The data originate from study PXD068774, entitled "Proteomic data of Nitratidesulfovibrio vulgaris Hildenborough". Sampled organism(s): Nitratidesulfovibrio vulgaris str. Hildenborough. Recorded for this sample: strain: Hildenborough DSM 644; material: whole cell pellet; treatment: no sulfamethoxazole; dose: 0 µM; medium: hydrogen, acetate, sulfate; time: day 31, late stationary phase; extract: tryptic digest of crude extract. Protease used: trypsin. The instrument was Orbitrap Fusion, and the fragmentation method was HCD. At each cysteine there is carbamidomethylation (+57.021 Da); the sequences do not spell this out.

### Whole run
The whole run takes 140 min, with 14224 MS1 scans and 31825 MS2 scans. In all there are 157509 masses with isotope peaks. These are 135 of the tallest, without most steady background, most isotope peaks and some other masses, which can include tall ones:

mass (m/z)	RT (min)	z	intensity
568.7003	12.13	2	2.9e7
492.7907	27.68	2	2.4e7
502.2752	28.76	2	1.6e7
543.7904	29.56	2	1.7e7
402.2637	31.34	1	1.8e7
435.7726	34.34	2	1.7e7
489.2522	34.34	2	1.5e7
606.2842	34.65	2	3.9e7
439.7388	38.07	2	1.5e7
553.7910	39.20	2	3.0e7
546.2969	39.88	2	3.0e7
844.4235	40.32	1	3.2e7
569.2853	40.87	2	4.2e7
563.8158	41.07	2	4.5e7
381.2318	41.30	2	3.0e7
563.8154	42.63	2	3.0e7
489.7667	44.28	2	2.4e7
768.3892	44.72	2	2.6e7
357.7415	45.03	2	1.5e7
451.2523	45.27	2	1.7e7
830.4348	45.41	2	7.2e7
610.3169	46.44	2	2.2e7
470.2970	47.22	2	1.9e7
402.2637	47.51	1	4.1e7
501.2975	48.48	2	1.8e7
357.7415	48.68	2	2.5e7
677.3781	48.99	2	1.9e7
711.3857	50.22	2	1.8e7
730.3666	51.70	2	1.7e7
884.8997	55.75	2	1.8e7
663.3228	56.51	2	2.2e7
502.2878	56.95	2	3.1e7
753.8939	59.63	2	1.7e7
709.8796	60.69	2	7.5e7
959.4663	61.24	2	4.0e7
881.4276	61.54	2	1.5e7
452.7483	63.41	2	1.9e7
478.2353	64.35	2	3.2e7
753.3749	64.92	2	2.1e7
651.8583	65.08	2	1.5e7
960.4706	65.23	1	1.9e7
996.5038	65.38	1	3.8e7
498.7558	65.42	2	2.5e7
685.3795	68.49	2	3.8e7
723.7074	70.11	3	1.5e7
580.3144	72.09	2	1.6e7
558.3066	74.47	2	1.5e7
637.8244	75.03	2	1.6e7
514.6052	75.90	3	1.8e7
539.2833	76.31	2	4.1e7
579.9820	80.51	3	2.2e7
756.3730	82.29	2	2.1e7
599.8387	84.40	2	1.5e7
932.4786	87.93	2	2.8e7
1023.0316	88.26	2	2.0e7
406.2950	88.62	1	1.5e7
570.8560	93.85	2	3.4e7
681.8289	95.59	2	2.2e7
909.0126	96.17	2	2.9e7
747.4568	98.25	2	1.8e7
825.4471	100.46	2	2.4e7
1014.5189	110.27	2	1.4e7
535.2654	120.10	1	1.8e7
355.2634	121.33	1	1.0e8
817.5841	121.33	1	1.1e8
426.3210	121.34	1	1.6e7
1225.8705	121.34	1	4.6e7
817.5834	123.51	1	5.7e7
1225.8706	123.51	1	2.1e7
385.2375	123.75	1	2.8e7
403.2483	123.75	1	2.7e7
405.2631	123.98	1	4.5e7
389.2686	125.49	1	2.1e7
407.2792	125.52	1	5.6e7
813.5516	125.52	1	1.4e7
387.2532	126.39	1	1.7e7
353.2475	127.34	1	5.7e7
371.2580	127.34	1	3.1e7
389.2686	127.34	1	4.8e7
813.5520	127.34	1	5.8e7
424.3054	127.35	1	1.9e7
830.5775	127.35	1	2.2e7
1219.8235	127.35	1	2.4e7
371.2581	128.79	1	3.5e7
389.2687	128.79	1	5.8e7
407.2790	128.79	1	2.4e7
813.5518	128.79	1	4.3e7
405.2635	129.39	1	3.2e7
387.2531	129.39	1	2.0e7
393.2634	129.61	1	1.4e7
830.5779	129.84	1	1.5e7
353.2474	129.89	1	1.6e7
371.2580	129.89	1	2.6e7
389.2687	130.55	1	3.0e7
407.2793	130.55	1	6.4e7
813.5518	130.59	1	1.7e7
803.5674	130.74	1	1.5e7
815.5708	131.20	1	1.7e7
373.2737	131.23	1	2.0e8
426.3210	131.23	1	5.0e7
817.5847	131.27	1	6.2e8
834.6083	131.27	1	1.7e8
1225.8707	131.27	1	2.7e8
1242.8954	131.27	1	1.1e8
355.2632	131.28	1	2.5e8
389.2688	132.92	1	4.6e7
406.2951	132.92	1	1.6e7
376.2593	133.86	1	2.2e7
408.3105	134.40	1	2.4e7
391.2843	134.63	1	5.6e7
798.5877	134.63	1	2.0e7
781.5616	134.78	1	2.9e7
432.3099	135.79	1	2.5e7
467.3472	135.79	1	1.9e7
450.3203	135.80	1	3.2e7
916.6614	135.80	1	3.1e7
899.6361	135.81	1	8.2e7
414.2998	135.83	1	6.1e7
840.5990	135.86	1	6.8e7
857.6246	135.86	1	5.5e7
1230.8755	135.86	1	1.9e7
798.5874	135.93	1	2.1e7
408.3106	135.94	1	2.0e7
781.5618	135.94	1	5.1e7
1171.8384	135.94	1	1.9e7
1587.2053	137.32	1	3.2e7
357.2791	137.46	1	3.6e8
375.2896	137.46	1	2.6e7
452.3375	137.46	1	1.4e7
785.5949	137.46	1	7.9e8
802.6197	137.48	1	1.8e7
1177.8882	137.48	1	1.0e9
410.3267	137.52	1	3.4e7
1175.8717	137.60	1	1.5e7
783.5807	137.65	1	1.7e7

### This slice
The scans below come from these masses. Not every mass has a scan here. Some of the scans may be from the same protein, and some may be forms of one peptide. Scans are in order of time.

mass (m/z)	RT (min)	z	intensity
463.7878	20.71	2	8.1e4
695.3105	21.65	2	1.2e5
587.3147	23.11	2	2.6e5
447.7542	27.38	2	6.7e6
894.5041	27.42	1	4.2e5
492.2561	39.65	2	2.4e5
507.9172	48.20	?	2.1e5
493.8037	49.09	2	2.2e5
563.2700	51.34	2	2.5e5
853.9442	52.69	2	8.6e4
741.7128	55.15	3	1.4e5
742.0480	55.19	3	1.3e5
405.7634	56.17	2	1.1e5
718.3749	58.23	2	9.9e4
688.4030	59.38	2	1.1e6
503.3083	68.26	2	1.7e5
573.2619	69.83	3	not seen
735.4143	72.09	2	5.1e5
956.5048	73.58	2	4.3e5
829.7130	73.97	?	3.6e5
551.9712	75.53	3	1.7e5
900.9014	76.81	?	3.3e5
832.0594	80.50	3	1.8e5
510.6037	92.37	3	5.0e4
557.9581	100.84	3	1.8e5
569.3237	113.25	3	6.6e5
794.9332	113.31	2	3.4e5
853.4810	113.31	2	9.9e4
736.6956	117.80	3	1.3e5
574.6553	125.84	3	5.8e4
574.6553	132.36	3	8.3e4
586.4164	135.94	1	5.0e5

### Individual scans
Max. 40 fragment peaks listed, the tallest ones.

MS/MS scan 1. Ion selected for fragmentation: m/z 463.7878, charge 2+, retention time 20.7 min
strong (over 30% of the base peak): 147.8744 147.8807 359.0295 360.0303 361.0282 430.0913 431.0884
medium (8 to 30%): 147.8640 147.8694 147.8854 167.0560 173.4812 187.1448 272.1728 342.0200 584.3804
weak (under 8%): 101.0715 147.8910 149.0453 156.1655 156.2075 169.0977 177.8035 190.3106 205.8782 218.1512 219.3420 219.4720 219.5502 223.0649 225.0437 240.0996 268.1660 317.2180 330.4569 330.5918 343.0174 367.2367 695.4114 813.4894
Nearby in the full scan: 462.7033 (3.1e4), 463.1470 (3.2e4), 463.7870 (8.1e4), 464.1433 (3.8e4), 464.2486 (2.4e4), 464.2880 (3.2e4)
Match: LTQPAVVAK (prob. 0.90)
From: Heterodisulfide reductase, transmembrane subunit, putative (DVU_0850, Q72DS9)
Fragment ions:
mz,ion
218.1512,y2 +AK
317.2180,y3 +V
584.3804,y6 +PAV
813.4894,y8 +TQ
695.4114,y7-NH3
187.1448,a2
101.0715,imm. Q

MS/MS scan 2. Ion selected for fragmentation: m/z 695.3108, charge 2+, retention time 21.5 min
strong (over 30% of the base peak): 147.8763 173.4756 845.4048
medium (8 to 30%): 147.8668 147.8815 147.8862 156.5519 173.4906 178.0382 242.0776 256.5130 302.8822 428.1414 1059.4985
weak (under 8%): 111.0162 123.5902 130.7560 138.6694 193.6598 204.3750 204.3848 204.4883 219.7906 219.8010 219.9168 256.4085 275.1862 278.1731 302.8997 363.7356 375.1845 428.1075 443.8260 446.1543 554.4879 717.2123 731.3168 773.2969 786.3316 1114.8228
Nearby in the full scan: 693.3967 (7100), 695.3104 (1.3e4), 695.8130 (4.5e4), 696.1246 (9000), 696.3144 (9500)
Match: DSGADVPEEEVSR (prob. 0.90)
From: Uncharacterized protein (DVU_0975, Q72DF4)
Fragment ions:
mz,ion
845.4048,y7
1059.4985,y9 +DV
446.1543,b5
731.3168,y6-NH3
242.0776,b3-H2O
428.1414,b5-H2O

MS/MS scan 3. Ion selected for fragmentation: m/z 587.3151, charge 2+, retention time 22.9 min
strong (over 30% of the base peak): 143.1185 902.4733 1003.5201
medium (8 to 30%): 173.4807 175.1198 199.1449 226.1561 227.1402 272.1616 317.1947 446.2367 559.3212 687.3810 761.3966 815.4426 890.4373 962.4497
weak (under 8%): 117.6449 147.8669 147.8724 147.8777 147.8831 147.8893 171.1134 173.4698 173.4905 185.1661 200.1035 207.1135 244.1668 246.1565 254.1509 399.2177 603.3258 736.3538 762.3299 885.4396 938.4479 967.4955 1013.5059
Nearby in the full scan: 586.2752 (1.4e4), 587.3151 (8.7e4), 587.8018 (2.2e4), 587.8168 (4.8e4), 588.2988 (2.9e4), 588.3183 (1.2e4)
Match: AVIESATQAGAR (prob. 0.99)
From: Cell shape-determining protein MreB (mreB-2, Q72BF5)
Fragment ions:
mz,ion
175.1198,y1 +R
246.1565,y2 +A
603.3258,y6
761.3966,y8 +SA
890.4373,y9 +E
1003.5201,y10 +I
171.1134,b2 +AV
143.1185,a2
200.1035,AGA internal

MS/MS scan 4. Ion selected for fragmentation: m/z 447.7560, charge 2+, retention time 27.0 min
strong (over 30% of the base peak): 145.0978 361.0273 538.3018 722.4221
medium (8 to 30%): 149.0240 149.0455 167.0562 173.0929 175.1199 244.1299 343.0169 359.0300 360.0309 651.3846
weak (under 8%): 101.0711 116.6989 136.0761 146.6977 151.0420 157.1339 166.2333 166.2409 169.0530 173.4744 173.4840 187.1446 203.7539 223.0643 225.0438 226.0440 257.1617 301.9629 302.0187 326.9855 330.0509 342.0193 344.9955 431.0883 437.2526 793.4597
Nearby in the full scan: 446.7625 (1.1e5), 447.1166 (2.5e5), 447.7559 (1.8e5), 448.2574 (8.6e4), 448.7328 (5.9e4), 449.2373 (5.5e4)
Match: TAAITYVR (prob. 0.99)
From: Heterodisulfide reductase, transmembrane subunit, putative (DVU_0850, Q72DS9)
Fragment ions:
mz,ion
175.1199,y1 +R
437.2526,y3 +YV
538.3018,y4 +T
651.3846,y5 +I
722.4221,y6 +A
793.4597,y7 +A
173.0929,b2 +TA
244.1299,b3 +A
257.1617,y2-NH3
145.0978,a2
136.0761,imm. Y

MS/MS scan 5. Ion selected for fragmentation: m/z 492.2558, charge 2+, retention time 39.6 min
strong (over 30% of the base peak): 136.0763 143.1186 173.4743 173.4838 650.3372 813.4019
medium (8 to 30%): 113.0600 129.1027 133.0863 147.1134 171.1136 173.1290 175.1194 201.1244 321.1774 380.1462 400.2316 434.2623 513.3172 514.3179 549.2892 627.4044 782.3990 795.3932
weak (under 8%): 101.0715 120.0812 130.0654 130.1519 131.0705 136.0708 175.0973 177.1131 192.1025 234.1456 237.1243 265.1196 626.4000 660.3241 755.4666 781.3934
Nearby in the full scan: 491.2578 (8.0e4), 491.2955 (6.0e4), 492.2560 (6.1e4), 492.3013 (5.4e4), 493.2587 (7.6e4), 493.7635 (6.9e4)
Match: GLYTDISSK (prob. 0.99)
From: asparagine synthase (glutamine-hydrolyzing) (DVUA0073, Q72WL6)
Fragment ions:
mz,ion
147.1134,y1 +K
234.1456,y2 +S
321.1774,y3 +S
434.2623,y4 +I
549.2892,y5 +D
650.3372,y6 +T
813.4019,y7 +Y
171.1136,b2 +GL
129.1027,y1-H2O
795.3932,y7-H2O
143.1186,a2
173.1290,IS-CO internal
201.1244,IS internal
237.1243,YT-CO internal
265.1196,YT internal
380.1462,YTD internal
136.0763,imm. Y

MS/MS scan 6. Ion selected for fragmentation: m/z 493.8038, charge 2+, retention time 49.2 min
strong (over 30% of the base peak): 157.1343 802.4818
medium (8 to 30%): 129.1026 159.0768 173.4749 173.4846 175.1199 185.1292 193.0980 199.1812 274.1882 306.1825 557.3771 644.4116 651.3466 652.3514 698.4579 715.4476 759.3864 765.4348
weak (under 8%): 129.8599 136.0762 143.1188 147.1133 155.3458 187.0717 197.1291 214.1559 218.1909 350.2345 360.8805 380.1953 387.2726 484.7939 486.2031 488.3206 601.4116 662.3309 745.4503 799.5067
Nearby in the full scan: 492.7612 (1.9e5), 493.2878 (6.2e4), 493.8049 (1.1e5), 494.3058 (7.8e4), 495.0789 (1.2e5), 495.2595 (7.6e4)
Match: AISASGLVLR (prob. 0.99)
From: asparagine synthase (glutamine-hydrolyzing) (DVUA0073, Q72WL6)
Fragment ions:
mz,ion
175.1199,y1 +R
387.2726,y3 +VL
557.3771,y5 +GL
644.4116,y6 +S
715.4476,y7 +A
802.4818,y8 +S
185.1292,b2 +AI
157.1343,a2
159.0768,SA internal

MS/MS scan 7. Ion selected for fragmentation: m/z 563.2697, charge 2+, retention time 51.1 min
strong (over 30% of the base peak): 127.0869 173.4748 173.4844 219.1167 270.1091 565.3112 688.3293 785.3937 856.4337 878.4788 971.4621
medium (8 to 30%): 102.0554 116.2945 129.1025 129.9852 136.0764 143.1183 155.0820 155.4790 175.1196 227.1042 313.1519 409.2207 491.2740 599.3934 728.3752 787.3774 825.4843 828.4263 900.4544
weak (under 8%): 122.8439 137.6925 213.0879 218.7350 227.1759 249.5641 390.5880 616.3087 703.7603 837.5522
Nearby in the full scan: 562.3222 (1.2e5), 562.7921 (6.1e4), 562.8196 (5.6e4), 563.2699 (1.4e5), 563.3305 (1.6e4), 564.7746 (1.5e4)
Match: GPDAGYGVSFR (prob. 0.99)
From: asparagine synthase (glutamine-hydrolyzing) (DVUA0073, Q72WL6)
Fragment ions:
mz,ion
175.1196,y1 +R
409.2207,y3 +SF
565.3112,y5 +GV
728.3752,y6 +Y
785.3937,y7 +G
856.4337,y8 +A
971.4621,y9 +D
155.0820,b2 +GP
270.1091,b3 +D
127.0869,a2
213.0879,PD internal
136.0764,imm. Y

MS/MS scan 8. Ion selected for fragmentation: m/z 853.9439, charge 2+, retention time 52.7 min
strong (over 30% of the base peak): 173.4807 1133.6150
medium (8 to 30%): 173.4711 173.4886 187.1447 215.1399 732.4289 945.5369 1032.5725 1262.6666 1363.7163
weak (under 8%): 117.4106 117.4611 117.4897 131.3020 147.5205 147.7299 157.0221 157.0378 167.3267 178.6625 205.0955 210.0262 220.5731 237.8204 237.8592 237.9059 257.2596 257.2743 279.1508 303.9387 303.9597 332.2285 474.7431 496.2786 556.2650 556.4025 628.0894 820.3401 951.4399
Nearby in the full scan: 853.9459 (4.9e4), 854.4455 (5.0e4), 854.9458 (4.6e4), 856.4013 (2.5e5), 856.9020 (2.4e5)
Match: TIETETSGGVTLETIR (prob. 0.90)
From: nicotinate-nucleotide diphosphorylase (carboxylating) (nadC, Q72B31)
Fragment ions:
mz,ion
732.4289,y6
945.5369,y9 +GGV
1032.5725,y10 +S
1133.6150,y11 +T
1262.6666,y12 +E
1363.7163,y13 +T
215.1399,b2 +TI
556.2650,b5-H2O
187.1447,a2

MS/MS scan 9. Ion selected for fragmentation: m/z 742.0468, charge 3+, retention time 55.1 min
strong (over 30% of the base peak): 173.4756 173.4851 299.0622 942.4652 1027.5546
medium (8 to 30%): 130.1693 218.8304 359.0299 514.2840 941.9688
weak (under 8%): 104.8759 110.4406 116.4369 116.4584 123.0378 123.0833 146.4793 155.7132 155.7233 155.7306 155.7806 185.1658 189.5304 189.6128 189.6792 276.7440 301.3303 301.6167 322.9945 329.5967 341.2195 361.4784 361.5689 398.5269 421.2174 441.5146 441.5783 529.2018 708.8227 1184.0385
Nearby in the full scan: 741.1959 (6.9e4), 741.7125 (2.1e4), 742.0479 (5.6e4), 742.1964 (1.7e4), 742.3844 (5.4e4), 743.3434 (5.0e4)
Match: LVQPEAGEDASVPGADVADKVR isolated at M+1 (prob. 0.40)
From: Sensory box/GGDEF domain/EAL domain protein (DVU_1190, Q72CU3), if the peptide is right
Fragment ions:
mz,ion
1027.5546,y10
514.2840,y10^2
941.9688,y19^2
341.2195,b3 +LVQ
185.1658,a2
942.4652,y19^2 13C

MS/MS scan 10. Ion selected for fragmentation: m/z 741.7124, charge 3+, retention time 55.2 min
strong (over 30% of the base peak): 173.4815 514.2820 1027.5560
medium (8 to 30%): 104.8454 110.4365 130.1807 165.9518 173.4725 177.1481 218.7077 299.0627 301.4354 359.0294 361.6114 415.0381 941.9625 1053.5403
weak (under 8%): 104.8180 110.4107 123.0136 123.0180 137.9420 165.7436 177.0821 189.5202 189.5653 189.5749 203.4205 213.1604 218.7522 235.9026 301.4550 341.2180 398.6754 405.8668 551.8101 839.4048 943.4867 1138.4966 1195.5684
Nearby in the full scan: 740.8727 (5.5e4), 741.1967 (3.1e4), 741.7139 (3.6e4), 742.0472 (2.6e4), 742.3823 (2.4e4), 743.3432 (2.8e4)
Match: LVQPEAGEDASVPGADVADKVR (prob. 0.60)
From: Sensory box/GGDEF domain/EAL domain protein (DVU_1190, Q72CU3), if the peptide is right
Fragment ions:
mz,ion
1027.5560,y10
514.2820,y10^2
941.9625,y19^2
213.1604,b2 +LV
341.2180,b3 +Q

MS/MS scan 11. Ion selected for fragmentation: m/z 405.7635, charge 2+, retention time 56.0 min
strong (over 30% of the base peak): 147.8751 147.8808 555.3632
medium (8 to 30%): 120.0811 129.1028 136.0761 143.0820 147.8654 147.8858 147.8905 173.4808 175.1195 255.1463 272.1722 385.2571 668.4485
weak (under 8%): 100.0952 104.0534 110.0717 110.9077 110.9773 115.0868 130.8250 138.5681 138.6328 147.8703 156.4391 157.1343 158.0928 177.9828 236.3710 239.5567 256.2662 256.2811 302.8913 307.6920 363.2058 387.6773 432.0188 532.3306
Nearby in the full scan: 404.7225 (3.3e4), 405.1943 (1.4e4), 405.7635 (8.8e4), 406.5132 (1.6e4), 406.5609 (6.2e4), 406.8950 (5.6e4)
Match: AALGIIPR (prob. 0.99)
From: nicotinate-nucleotide diphosphorylase (carboxylating) (nadC, Q72B31)
Fragment ions:
mz,ion
175.1195,y1 +R
272.1722,y2 +P
385.2571,y3 +I
555.3632,y5 +GI
668.4485,y6 +L
143.0820,b2 +AA
158.0928,y1-NH3
255.1463,y2-NH3
115.0868,a2

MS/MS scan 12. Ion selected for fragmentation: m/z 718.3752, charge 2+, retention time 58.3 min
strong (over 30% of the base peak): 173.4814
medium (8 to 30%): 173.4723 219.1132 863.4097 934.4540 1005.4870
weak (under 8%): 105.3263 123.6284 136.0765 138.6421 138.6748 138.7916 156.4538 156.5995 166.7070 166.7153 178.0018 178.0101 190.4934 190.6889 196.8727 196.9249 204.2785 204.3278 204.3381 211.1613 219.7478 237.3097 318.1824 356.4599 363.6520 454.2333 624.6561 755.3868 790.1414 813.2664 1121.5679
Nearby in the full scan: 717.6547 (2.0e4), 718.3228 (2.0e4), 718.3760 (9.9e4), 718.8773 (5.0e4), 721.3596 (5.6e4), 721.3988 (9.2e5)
Match: FAVIAAGESTGLN[Deamidated]GK (prob. 0.80)
From: asparagine synthase (glutamine-hydrolyzing) (DVUA0073, Q72WL6), if the peptide is right
Fragment ions:
mz,ion
863.4097,y9
934.4540,y10 +A
1005.4870,y11 +A
219.1132,b2 +FA
318.1824,b3 +V

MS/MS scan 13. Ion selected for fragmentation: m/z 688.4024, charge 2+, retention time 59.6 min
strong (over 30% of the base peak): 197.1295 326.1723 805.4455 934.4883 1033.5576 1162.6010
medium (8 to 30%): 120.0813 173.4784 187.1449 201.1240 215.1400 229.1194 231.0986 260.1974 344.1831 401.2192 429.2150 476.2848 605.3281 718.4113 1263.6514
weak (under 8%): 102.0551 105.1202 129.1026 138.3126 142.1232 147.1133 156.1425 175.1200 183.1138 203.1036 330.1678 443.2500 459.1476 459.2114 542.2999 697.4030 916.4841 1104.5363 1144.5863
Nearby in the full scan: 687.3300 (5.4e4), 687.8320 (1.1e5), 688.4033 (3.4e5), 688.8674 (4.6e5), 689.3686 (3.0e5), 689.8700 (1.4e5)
Match: TLVKELFEALGR (prob. 0.85)
From: Pyrroline-5-carboxylate reductase (proC, Q729L8)
Fragment ions:
mz,ion
175.1200,y1 +R
805.4455,y7
934.4883,y8 +E
215.1400,b2 +TL
916.4841,y8-H2O
197.1295,b2-H2O
187.1449,a2
102.0551,imm. E
120.0813,imm. F
Probably co-isolated: ITEVESLESTLR, charge 2, m/z 688.87; its peaks: b3 344.1831, b4 443.2500, y4 476.2848, y5 605.3281, y6 718.4113, y9 1033.5576, y10 1162.6010

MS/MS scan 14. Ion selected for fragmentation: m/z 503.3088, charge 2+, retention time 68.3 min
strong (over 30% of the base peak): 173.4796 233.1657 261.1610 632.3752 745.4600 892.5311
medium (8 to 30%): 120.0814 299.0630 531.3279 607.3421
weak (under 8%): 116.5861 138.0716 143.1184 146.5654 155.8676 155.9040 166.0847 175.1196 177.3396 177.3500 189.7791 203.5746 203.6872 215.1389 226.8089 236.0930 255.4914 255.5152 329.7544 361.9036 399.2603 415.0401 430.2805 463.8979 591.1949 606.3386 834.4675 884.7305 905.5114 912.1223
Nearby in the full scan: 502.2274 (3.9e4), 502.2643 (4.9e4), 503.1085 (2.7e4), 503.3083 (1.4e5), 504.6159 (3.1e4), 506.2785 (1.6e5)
Match: IFLTTAIAR (prob. 0.99)
From: DUF697 domain-containing protein (DVU_2282, Q729R7)
Fragment ions:
mz,ion
175.1196,y1 +R
430.2805,y4 +AIA
531.3279,y5 +T
632.3752,y6 +T
745.4600,y7 +L
892.5311,y8 +F
261.1610,b2 +IF
233.1657,a2
215.1389,LT internal
120.0814,imm. F

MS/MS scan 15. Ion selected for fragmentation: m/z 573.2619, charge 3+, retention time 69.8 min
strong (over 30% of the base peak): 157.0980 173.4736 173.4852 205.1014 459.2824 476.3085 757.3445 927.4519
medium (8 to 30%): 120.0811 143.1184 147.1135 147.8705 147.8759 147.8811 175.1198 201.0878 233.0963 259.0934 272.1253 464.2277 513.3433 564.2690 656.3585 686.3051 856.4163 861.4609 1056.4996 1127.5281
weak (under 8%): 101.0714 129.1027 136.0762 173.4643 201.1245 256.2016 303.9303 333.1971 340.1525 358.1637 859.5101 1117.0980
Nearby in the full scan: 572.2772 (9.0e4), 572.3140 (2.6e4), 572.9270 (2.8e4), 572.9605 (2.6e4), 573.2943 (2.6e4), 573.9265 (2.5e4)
Match: TMEEVAEAVACHVDR isolated at M+1 (prob. 0.99)
From: nicotinate-nucleotide diphosphorylase (carboxylating) (nadC, Q72B31)
Fragment ions:
mz,ion
175.1198,y1 +R
686.3051,y5
757.3445,y6 +A
856.4163,y7 +V
927.4519,y8 +A
464.2277,y8^2
1056.4996,y9 +E
1127.5281,y10 +A
564.2690,y10^2
233.0963,b2 +TM
205.1014,a2
272.1253,AEA internal
340.1525,EEV-H2O internal
358.1637,EEV internal

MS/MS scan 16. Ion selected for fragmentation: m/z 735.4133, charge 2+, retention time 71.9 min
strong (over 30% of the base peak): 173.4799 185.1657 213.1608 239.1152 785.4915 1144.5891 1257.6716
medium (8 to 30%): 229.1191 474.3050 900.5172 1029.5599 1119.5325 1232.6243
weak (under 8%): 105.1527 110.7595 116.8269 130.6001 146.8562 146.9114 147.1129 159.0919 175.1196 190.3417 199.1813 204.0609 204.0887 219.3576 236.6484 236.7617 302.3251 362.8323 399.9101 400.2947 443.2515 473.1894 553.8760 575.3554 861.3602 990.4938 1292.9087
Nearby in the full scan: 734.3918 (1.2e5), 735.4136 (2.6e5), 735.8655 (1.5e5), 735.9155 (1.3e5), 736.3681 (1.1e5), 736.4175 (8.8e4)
Match: VIIDEDPLTTVVR (prob. 0.99)
From: Cell shape-determining protein MreB (mreB-2, Q72BF5)
Fragment ions:
mz,ion
175.1196,y1 +R
474.3050,y4 +TVV
575.3554,y5 +T
785.4915,y7 +PL
900.5172,y8 +D
1029.5599,y9 +E
1144.5891,y10 +D
1257.6716,y11 +I
213.1608,b2 +VI
185.1657,a2
229.1191,ID internal
473.1894,IDED internal

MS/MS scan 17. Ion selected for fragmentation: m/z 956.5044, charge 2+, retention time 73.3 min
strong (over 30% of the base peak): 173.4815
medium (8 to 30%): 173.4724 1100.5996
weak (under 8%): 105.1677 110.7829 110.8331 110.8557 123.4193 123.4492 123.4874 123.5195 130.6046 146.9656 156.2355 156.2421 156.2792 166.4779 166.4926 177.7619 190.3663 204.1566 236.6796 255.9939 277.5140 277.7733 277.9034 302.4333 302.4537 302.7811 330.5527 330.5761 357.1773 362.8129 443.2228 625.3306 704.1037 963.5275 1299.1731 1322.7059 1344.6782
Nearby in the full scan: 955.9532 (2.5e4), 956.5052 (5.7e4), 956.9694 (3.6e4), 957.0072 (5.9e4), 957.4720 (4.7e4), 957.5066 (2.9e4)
Match: ADGIVLNEPSVVAIETER (prob. 0.60)
From: Cell shape-determining protein MreB (mreB-2, Q72BF5), if the peptide is right
Fragment ions:
mz,ion
1100.5996,y10
357.1773,b4

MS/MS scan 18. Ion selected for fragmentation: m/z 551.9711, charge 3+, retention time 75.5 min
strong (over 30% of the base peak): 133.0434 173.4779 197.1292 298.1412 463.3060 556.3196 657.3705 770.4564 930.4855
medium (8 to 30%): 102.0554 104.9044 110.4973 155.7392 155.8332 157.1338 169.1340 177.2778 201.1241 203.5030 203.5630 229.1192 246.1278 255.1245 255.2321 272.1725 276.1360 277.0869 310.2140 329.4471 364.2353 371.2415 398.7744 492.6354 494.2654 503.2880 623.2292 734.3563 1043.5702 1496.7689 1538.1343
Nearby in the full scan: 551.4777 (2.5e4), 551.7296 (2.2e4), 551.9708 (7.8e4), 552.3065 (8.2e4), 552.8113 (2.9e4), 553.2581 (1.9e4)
Match: LDSVPVICITGQVPR (prob. 0.99)
From: Acetolactate synthase (ilvB-1, Q3V893)
Fragment ions:
mz,ion
272.1725,y2 +PR
371.2415,y3 +V
556.3196,y5 +GQ
657.3705,y6 +T
770.4564,y7 +I
930.4855,y8 +C
1043.5702,y9 +I
229.1192,b2 +LD
298.1412,b3-H2O
494.2654,b5-H2O
201.1241,a2
169.1340,VP-CO internal
197.1292,VP internal
310.2140,PVI internal
133.0434,imm. C(cam)
Probably co-isolated: HILVPTEEACNELK, charge 3, m/z 551.62; its peaks: b3 364.2353, b4 463.3060, y4 503.2880, y6 734.3563

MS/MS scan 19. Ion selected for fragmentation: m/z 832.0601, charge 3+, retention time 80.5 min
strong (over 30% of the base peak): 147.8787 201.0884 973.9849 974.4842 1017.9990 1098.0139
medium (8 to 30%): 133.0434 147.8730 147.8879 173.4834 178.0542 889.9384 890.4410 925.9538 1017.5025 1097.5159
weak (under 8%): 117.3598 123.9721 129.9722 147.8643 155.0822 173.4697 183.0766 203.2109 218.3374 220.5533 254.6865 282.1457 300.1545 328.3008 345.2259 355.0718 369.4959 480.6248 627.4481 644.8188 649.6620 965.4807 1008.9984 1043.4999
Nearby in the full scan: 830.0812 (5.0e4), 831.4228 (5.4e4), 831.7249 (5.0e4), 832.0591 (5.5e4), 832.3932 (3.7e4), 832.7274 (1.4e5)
Match: EAVCSPAGNTIAAMNQFDRDAVR isolated at M+1 (prob. 0.90)
From: Pyrroline-5-carboxylate reductase (proC, Q729L8)
Fragment ions:
mz,ion
345.2259,y3 +AVR
889.9384,y16^2
973.9849,y18^2 +PA
1017.5025,y19^2 +S
1097.5159,y20^2 +C
201.0884,b2 +EA
300.1545,b3 +V
183.0766,b2-H2O
282.1457,b3-H2O
133.0434,imm. C(cam)
890.4410,y16^2 13C
974.4842,y18^2 13C
1017.9990,y19^2 13C
1098.0139,y20^2 13C

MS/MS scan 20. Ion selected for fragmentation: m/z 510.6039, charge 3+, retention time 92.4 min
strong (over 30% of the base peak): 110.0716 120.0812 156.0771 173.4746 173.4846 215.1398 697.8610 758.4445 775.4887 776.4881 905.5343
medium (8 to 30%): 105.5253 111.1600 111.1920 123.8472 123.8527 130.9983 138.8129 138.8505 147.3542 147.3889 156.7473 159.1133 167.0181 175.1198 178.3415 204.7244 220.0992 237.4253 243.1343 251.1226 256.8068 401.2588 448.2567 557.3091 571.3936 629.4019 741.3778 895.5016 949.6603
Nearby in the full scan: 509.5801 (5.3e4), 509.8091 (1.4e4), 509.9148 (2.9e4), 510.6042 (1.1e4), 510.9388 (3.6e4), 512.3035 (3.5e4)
Match: VSTEAFHELEVLR (prob. 0.90)
From: Uncharacterized protein (DVU_0975, Q72DF4)
Fragment ions:
mz,ion
175.1198,y1 +R
629.4019,y5
758.4445,y6 +E
895.5016,y7 +H
448.2567,y7^2
557.3091,y9^2 +AF
159.1133,a2
110.0716,imm. H
120.0812,imm. F

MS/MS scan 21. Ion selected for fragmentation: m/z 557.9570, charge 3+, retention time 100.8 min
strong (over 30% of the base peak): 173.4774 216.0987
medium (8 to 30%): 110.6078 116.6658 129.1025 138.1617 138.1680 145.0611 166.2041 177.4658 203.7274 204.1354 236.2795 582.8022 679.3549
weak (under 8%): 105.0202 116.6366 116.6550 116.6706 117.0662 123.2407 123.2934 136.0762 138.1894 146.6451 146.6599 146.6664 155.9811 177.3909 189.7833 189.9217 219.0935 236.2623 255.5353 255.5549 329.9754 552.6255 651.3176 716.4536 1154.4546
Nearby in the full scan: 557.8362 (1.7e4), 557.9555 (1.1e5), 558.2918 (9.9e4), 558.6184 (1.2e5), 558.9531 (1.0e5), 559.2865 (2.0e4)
Match: unidentified

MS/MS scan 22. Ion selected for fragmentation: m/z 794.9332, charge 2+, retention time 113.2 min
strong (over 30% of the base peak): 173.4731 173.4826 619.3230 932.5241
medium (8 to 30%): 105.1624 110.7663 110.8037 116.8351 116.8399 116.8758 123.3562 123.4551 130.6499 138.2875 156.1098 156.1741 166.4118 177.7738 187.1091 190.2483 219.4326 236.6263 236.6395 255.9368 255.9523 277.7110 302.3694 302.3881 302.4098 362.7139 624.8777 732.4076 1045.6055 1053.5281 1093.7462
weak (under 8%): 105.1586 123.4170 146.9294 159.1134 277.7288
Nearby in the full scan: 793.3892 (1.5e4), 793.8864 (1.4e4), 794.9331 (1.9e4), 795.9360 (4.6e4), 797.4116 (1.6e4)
Match: SVEDLLTVIPEAFR (prob. 0.90)
From: Acetolactate synthase (ilvB-1, Q3V893)
Fragment ions:
mz,ion
619.3230,y5
732.4076,y6 +I
932.5241,y8 +TV
1045.6055,y9 +L
187.1091,b2 +SV
159.1134,a2

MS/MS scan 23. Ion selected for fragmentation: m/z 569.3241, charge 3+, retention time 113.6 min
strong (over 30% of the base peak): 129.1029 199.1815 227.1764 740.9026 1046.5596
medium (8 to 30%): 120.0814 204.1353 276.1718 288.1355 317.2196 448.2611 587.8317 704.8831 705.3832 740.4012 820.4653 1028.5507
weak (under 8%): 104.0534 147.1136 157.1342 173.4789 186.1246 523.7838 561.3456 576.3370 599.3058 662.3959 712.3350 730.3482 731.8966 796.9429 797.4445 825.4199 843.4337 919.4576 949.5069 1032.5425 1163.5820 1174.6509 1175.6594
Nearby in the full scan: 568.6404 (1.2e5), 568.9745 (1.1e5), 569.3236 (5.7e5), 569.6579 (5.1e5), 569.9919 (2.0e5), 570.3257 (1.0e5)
Match: LLASFKPEGTTLMLGK (prob. 0.99)
From: Heterodisulfide reductase, transmembrane subunit, putative (DVU_0850, Q72DS9)
Fragment ions:
mz,ion
147.1136,y1 +K
204.1353,y2 +G
317.2196,y3 +L
448.2611,y4 +M
561.3456,y5 +L
662.3959,y6 +T
820.4653,y8 +GT
949.5069,y9 +E
1046.5596,y10 +P
523.7838,y10^2
1174.6509,y11 +K
587.8317,y11^2
704.8831,y13^2 +SF
740.4012,y14^2 +A
796.9429,y15^2 +L
227.1764,b2 +LL
129.1029,y1-H2O
186.1246,y2-H2O
1028.5507,y10-H2O
199.1815,a2
276.1718,FK internal
599.3058,PEGTTL internal
104.0534,imm. M
120.0814,imm. F
705.3832,y13^2 13C
740.9026,y14^2 13C
797.4445,y15^2 13C
1175.6594,y11 13C

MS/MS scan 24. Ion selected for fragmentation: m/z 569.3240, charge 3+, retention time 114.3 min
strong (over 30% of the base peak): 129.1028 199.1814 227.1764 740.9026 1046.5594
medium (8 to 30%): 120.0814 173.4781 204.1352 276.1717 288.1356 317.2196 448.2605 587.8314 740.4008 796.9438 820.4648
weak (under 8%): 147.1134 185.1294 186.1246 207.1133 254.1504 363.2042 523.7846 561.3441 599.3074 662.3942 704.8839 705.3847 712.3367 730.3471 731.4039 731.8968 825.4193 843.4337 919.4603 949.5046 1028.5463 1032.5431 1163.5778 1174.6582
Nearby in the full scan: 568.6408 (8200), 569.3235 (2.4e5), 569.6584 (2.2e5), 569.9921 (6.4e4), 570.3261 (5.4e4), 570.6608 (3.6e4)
The same precursor as scan 23. The peaks in common include scan 23's y9, y10, y10^2, y11, y11^2, y13^2, y14^2 and y15^2.
Match: LLASFKPEGTTLMLGK (prob. 0.99)
From: Heterodisulfide reductase, transmembrane subunit, putative (DVU_0850, Q72DS9)
Fragment ions:
mz,ion
147.1134,y1 +K
204.1352,y2 +G
317.2196,y3 +L
448.2605,y4 +M
561.3441,y5 +L
662.3942,y6 +T
820.4648,y8 +GT
949.5046,y9 +E
1046.5594,y10 +P
523.7846,y10^2
1174.6582,y11 +K
587.8314,y11^2
704.8839,y13^2 +SF
740.4008,y14^2 +A
796.9438,y15^2 +L
227.1764,b2 +LL
129.1028,y1-H2O
186.1246,y2-H2O
1028.5463,y10-H2O
199.1814,a2
185.1294,LA internal
276.1717,FK internal
363.2042,SFK internal
599.3074,PEGTTL internal
120.0814,imm. F
705.3847,y13^2 13C
740.9026,y14^2 13C

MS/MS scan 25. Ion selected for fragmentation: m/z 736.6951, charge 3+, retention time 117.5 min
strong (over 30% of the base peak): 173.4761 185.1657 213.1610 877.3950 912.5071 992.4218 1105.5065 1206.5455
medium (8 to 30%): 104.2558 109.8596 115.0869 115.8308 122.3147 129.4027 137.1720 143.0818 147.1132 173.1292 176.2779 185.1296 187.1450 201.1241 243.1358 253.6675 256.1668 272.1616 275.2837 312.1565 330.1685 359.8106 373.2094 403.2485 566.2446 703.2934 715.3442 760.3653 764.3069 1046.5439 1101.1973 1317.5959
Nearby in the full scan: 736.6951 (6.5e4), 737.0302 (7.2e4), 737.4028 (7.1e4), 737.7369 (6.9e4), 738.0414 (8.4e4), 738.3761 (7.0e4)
Match: no peptide assigned

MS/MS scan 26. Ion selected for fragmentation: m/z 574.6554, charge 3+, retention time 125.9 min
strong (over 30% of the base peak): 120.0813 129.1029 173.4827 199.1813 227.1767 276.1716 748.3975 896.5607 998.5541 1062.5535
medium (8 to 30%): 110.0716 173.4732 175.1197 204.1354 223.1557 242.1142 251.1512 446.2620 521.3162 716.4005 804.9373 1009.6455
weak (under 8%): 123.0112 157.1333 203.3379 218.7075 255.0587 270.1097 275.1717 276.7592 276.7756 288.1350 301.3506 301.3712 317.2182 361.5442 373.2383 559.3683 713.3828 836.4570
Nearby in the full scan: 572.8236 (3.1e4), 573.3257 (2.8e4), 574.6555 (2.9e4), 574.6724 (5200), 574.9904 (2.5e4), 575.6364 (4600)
Against scan 23, the neutral mass is about 15.99 Da heavier. The peaks in common include scan 23's b2, y2 and y3. Shifted by that mass, divided by the ion's charge: that scan's y8 to 836.4570, y10 to 1062.5535, y14^2 to 748.3975, y15^2 to 804.9373.
Match: LLASFKPEGTTLM[Oxidation]LGK (prob. 0.90)
From: Heterodisulfide reductase, transmembrane subunit, putative (DVU_0850, Q72DS9)
Fragment ions:
mz,ion
204.1354,y2 +GK
317.2182,y3 +L
836.4570,y8
1062.5535,y10 +PE
748.3975,y14^2
804.9373,y15^2 +L
227.1767,b2 +LL
129.1029,y1-H2O
998.5541,y10-CH4SO
716.4005,y14-CH4SO^2
199.1813,a2
120.0813,imm. F

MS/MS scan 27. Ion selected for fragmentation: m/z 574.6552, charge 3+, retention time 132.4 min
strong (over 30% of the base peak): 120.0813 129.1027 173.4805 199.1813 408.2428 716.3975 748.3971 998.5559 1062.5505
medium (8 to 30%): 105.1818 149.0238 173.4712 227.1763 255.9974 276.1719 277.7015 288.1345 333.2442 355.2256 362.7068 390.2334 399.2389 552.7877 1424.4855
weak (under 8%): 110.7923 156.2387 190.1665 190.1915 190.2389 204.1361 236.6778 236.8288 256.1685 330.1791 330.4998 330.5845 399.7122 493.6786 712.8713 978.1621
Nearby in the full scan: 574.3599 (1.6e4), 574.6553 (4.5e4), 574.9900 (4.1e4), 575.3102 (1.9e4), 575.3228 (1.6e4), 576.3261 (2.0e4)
Same precursor as scan 26, but 7 min later. The peaks in common include scan 26's b2, y2, y10 and y14^2.
Match: LLASFKPEGTTLM[Oxidation]LGK (prob. 0.90)
From: Heterodisulfide reductase, transmembrane subunit, putative (DVU_0850, Q72DS9)
Fragment ions:
mz,ion
204.1361,y2 +GK
1062.5505,y10
712.8713,y13^2 +SFK
748.3971,y14^2 +A
227.1763,b2 +LL
129.1027,y1-H2O
998.5559,y10-CH4SO
716.3975,y14-CH4SO^2
199.1813,a2
120.0813,imm. F

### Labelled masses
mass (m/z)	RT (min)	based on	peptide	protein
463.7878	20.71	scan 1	LTQPAVVAK	Heterodisulfide reductase, transmembrane subunit, putative (Q72DS9)
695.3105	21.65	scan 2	DSGADVPEEEVSR	Uncharacterized protein (Q72DF4)
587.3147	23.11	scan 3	AVIESATQAGAR	mreB-2
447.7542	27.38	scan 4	TAAITYVR	Heterodisulfide reductase, transmembrane subunit, putative (Q72DS9)
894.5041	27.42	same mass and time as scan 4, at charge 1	TAAITYVR	Heterodisulfide reductase, transmembrane subunit, putative (Q72DS9)
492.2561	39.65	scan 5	GLYTDISSK	asparagine synthase (glutamine-hydrolyzing) (Q72WL6)
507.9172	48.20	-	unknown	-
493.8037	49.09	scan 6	AISASGLVLR	asparagine synthase (glutamine-hydrolyzing) (Q72WL6)
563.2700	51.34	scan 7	GPDAGYGVSFR	asparagine synthase (glutamine-hydrolyzing) (Q72WL6)
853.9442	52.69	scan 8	TIETETSGGVTLETIR	nadC
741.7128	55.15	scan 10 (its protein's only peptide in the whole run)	LVQPEAGEDASVPGADVADKVR (uncertain)	Sensory box/GGDEF domain/EAL domain protein (Q72CU3), if the peptide is right (rests on one peptide)
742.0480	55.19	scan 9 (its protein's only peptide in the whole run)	LVQPEAGEDASVPGADVADKVR isolated at M+1 (only a guess)	Sensory box/GGDEF domain/EAL domain protein (Q72CU3), if the peptide is right (rests on one peptide)
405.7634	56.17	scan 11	AALGIIPR	nadC
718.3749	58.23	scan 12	FAVIAAGESTGLN[Deamidated]GK (uncertain)	asparagine synthase (glutamine-hydrolyzing) (Q72WL6), if the peptide is right
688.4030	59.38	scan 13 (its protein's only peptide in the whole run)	TLVKELFEALGR	proC (rests on one peptide)
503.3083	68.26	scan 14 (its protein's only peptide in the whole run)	IFLTTAIAR	DUF697 domain-containing protein (Q729R7) (rests on one peptide)
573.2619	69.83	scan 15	TMEEVAEAVACHVDR isolated at M+1	nadC
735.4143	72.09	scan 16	VIIDEDPLTTVVR	mreB-2
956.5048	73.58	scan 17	ADGIVLNEPSVVAIETER (uncertain)	mreB-2, if the peptide is right
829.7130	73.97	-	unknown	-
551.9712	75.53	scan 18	LDSVPVICITGQVPR	ilvB-1
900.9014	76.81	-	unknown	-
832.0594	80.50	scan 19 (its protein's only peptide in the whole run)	EAVCSPAGNTIAAMNQFDRDAVR isolated at M+1	proC (rests on one peptide)
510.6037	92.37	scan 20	VSTEAFHELEVLR	Uncharacterized protein (Q72DF4)
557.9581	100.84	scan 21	unknown	-
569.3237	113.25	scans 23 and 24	LLASFKPEGTTLMLGK	Heterodisulfide reductase, transmembrane subunit, putative (Q72DS9)
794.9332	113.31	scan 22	SVEDLLTVIPEAFR	ilvB-1
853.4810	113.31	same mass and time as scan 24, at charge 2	LLASFKPEGTTLMLGK	Heterodisulfide reductase, transmembrane subunit, putative (Q72DS9)
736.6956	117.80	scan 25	unknown	-
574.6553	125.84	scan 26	LLASFKPEGTTLM[Oxidation]LGK	Heterodisulfide reductase, transmembrane subunit, putative (Q72DS9)
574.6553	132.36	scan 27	LLASFKPEGTTLM[Oxidation]LGK	Heterodisulfide reductase, transmembrane subunit, putative (Q72DS9)
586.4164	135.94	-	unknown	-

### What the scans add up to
- Scans 1, 4, 23, 24, 26 and 27: 3 peptides of Heterodisulfide reductase, transmembrane subunit, putative (DVU_0850, Q72DS9). These scans cover residues 103-111, 184-199 and 372-379 of its 384 residues.
- Scans 2 and 20: 2 peptides of Uncharacterized protein (DVU_0975, Q72DF4). These scans cover residues 8-20 and 102-114 of its 186 residues.
- Scans 3 and 16: 2 peptides of Cell shape-determining protein MreB (mreB-2, Q72BF5). These scans cover residues 120-131 and 310-322 of its 340 residues. Scan 17 may belong here too.
- Scans 5, 6 and 7: 3 peptides of asparagine synthase (glutamine-hydrolyzing) (DVUA0073, Q72WL6). These scans cover residues 31-41, 194-203 and 571-579 of its 889 residues. Scan 12 may belong here too.
- Scans 8, 11 and 15: 3 peptides of nicotinate-nucleotide diphosphorylase (carboxylating) (nadC, Q72B31). These scans cover residues 209-223 and 236-259 of its 295 residues.
- Scans 13 and 19: 2 peptides of Pyrroline-5-carboxylate reductase (proC, Q729L8). These scans cover residues 142-153 and 224-246 of its 265 residues.
- Scans 18 and 22: 2 peptides of Acetolactate synthase (ilvB-1, Q3V893). These scans cover residues 91-105 and 134-147 of its 563 residues.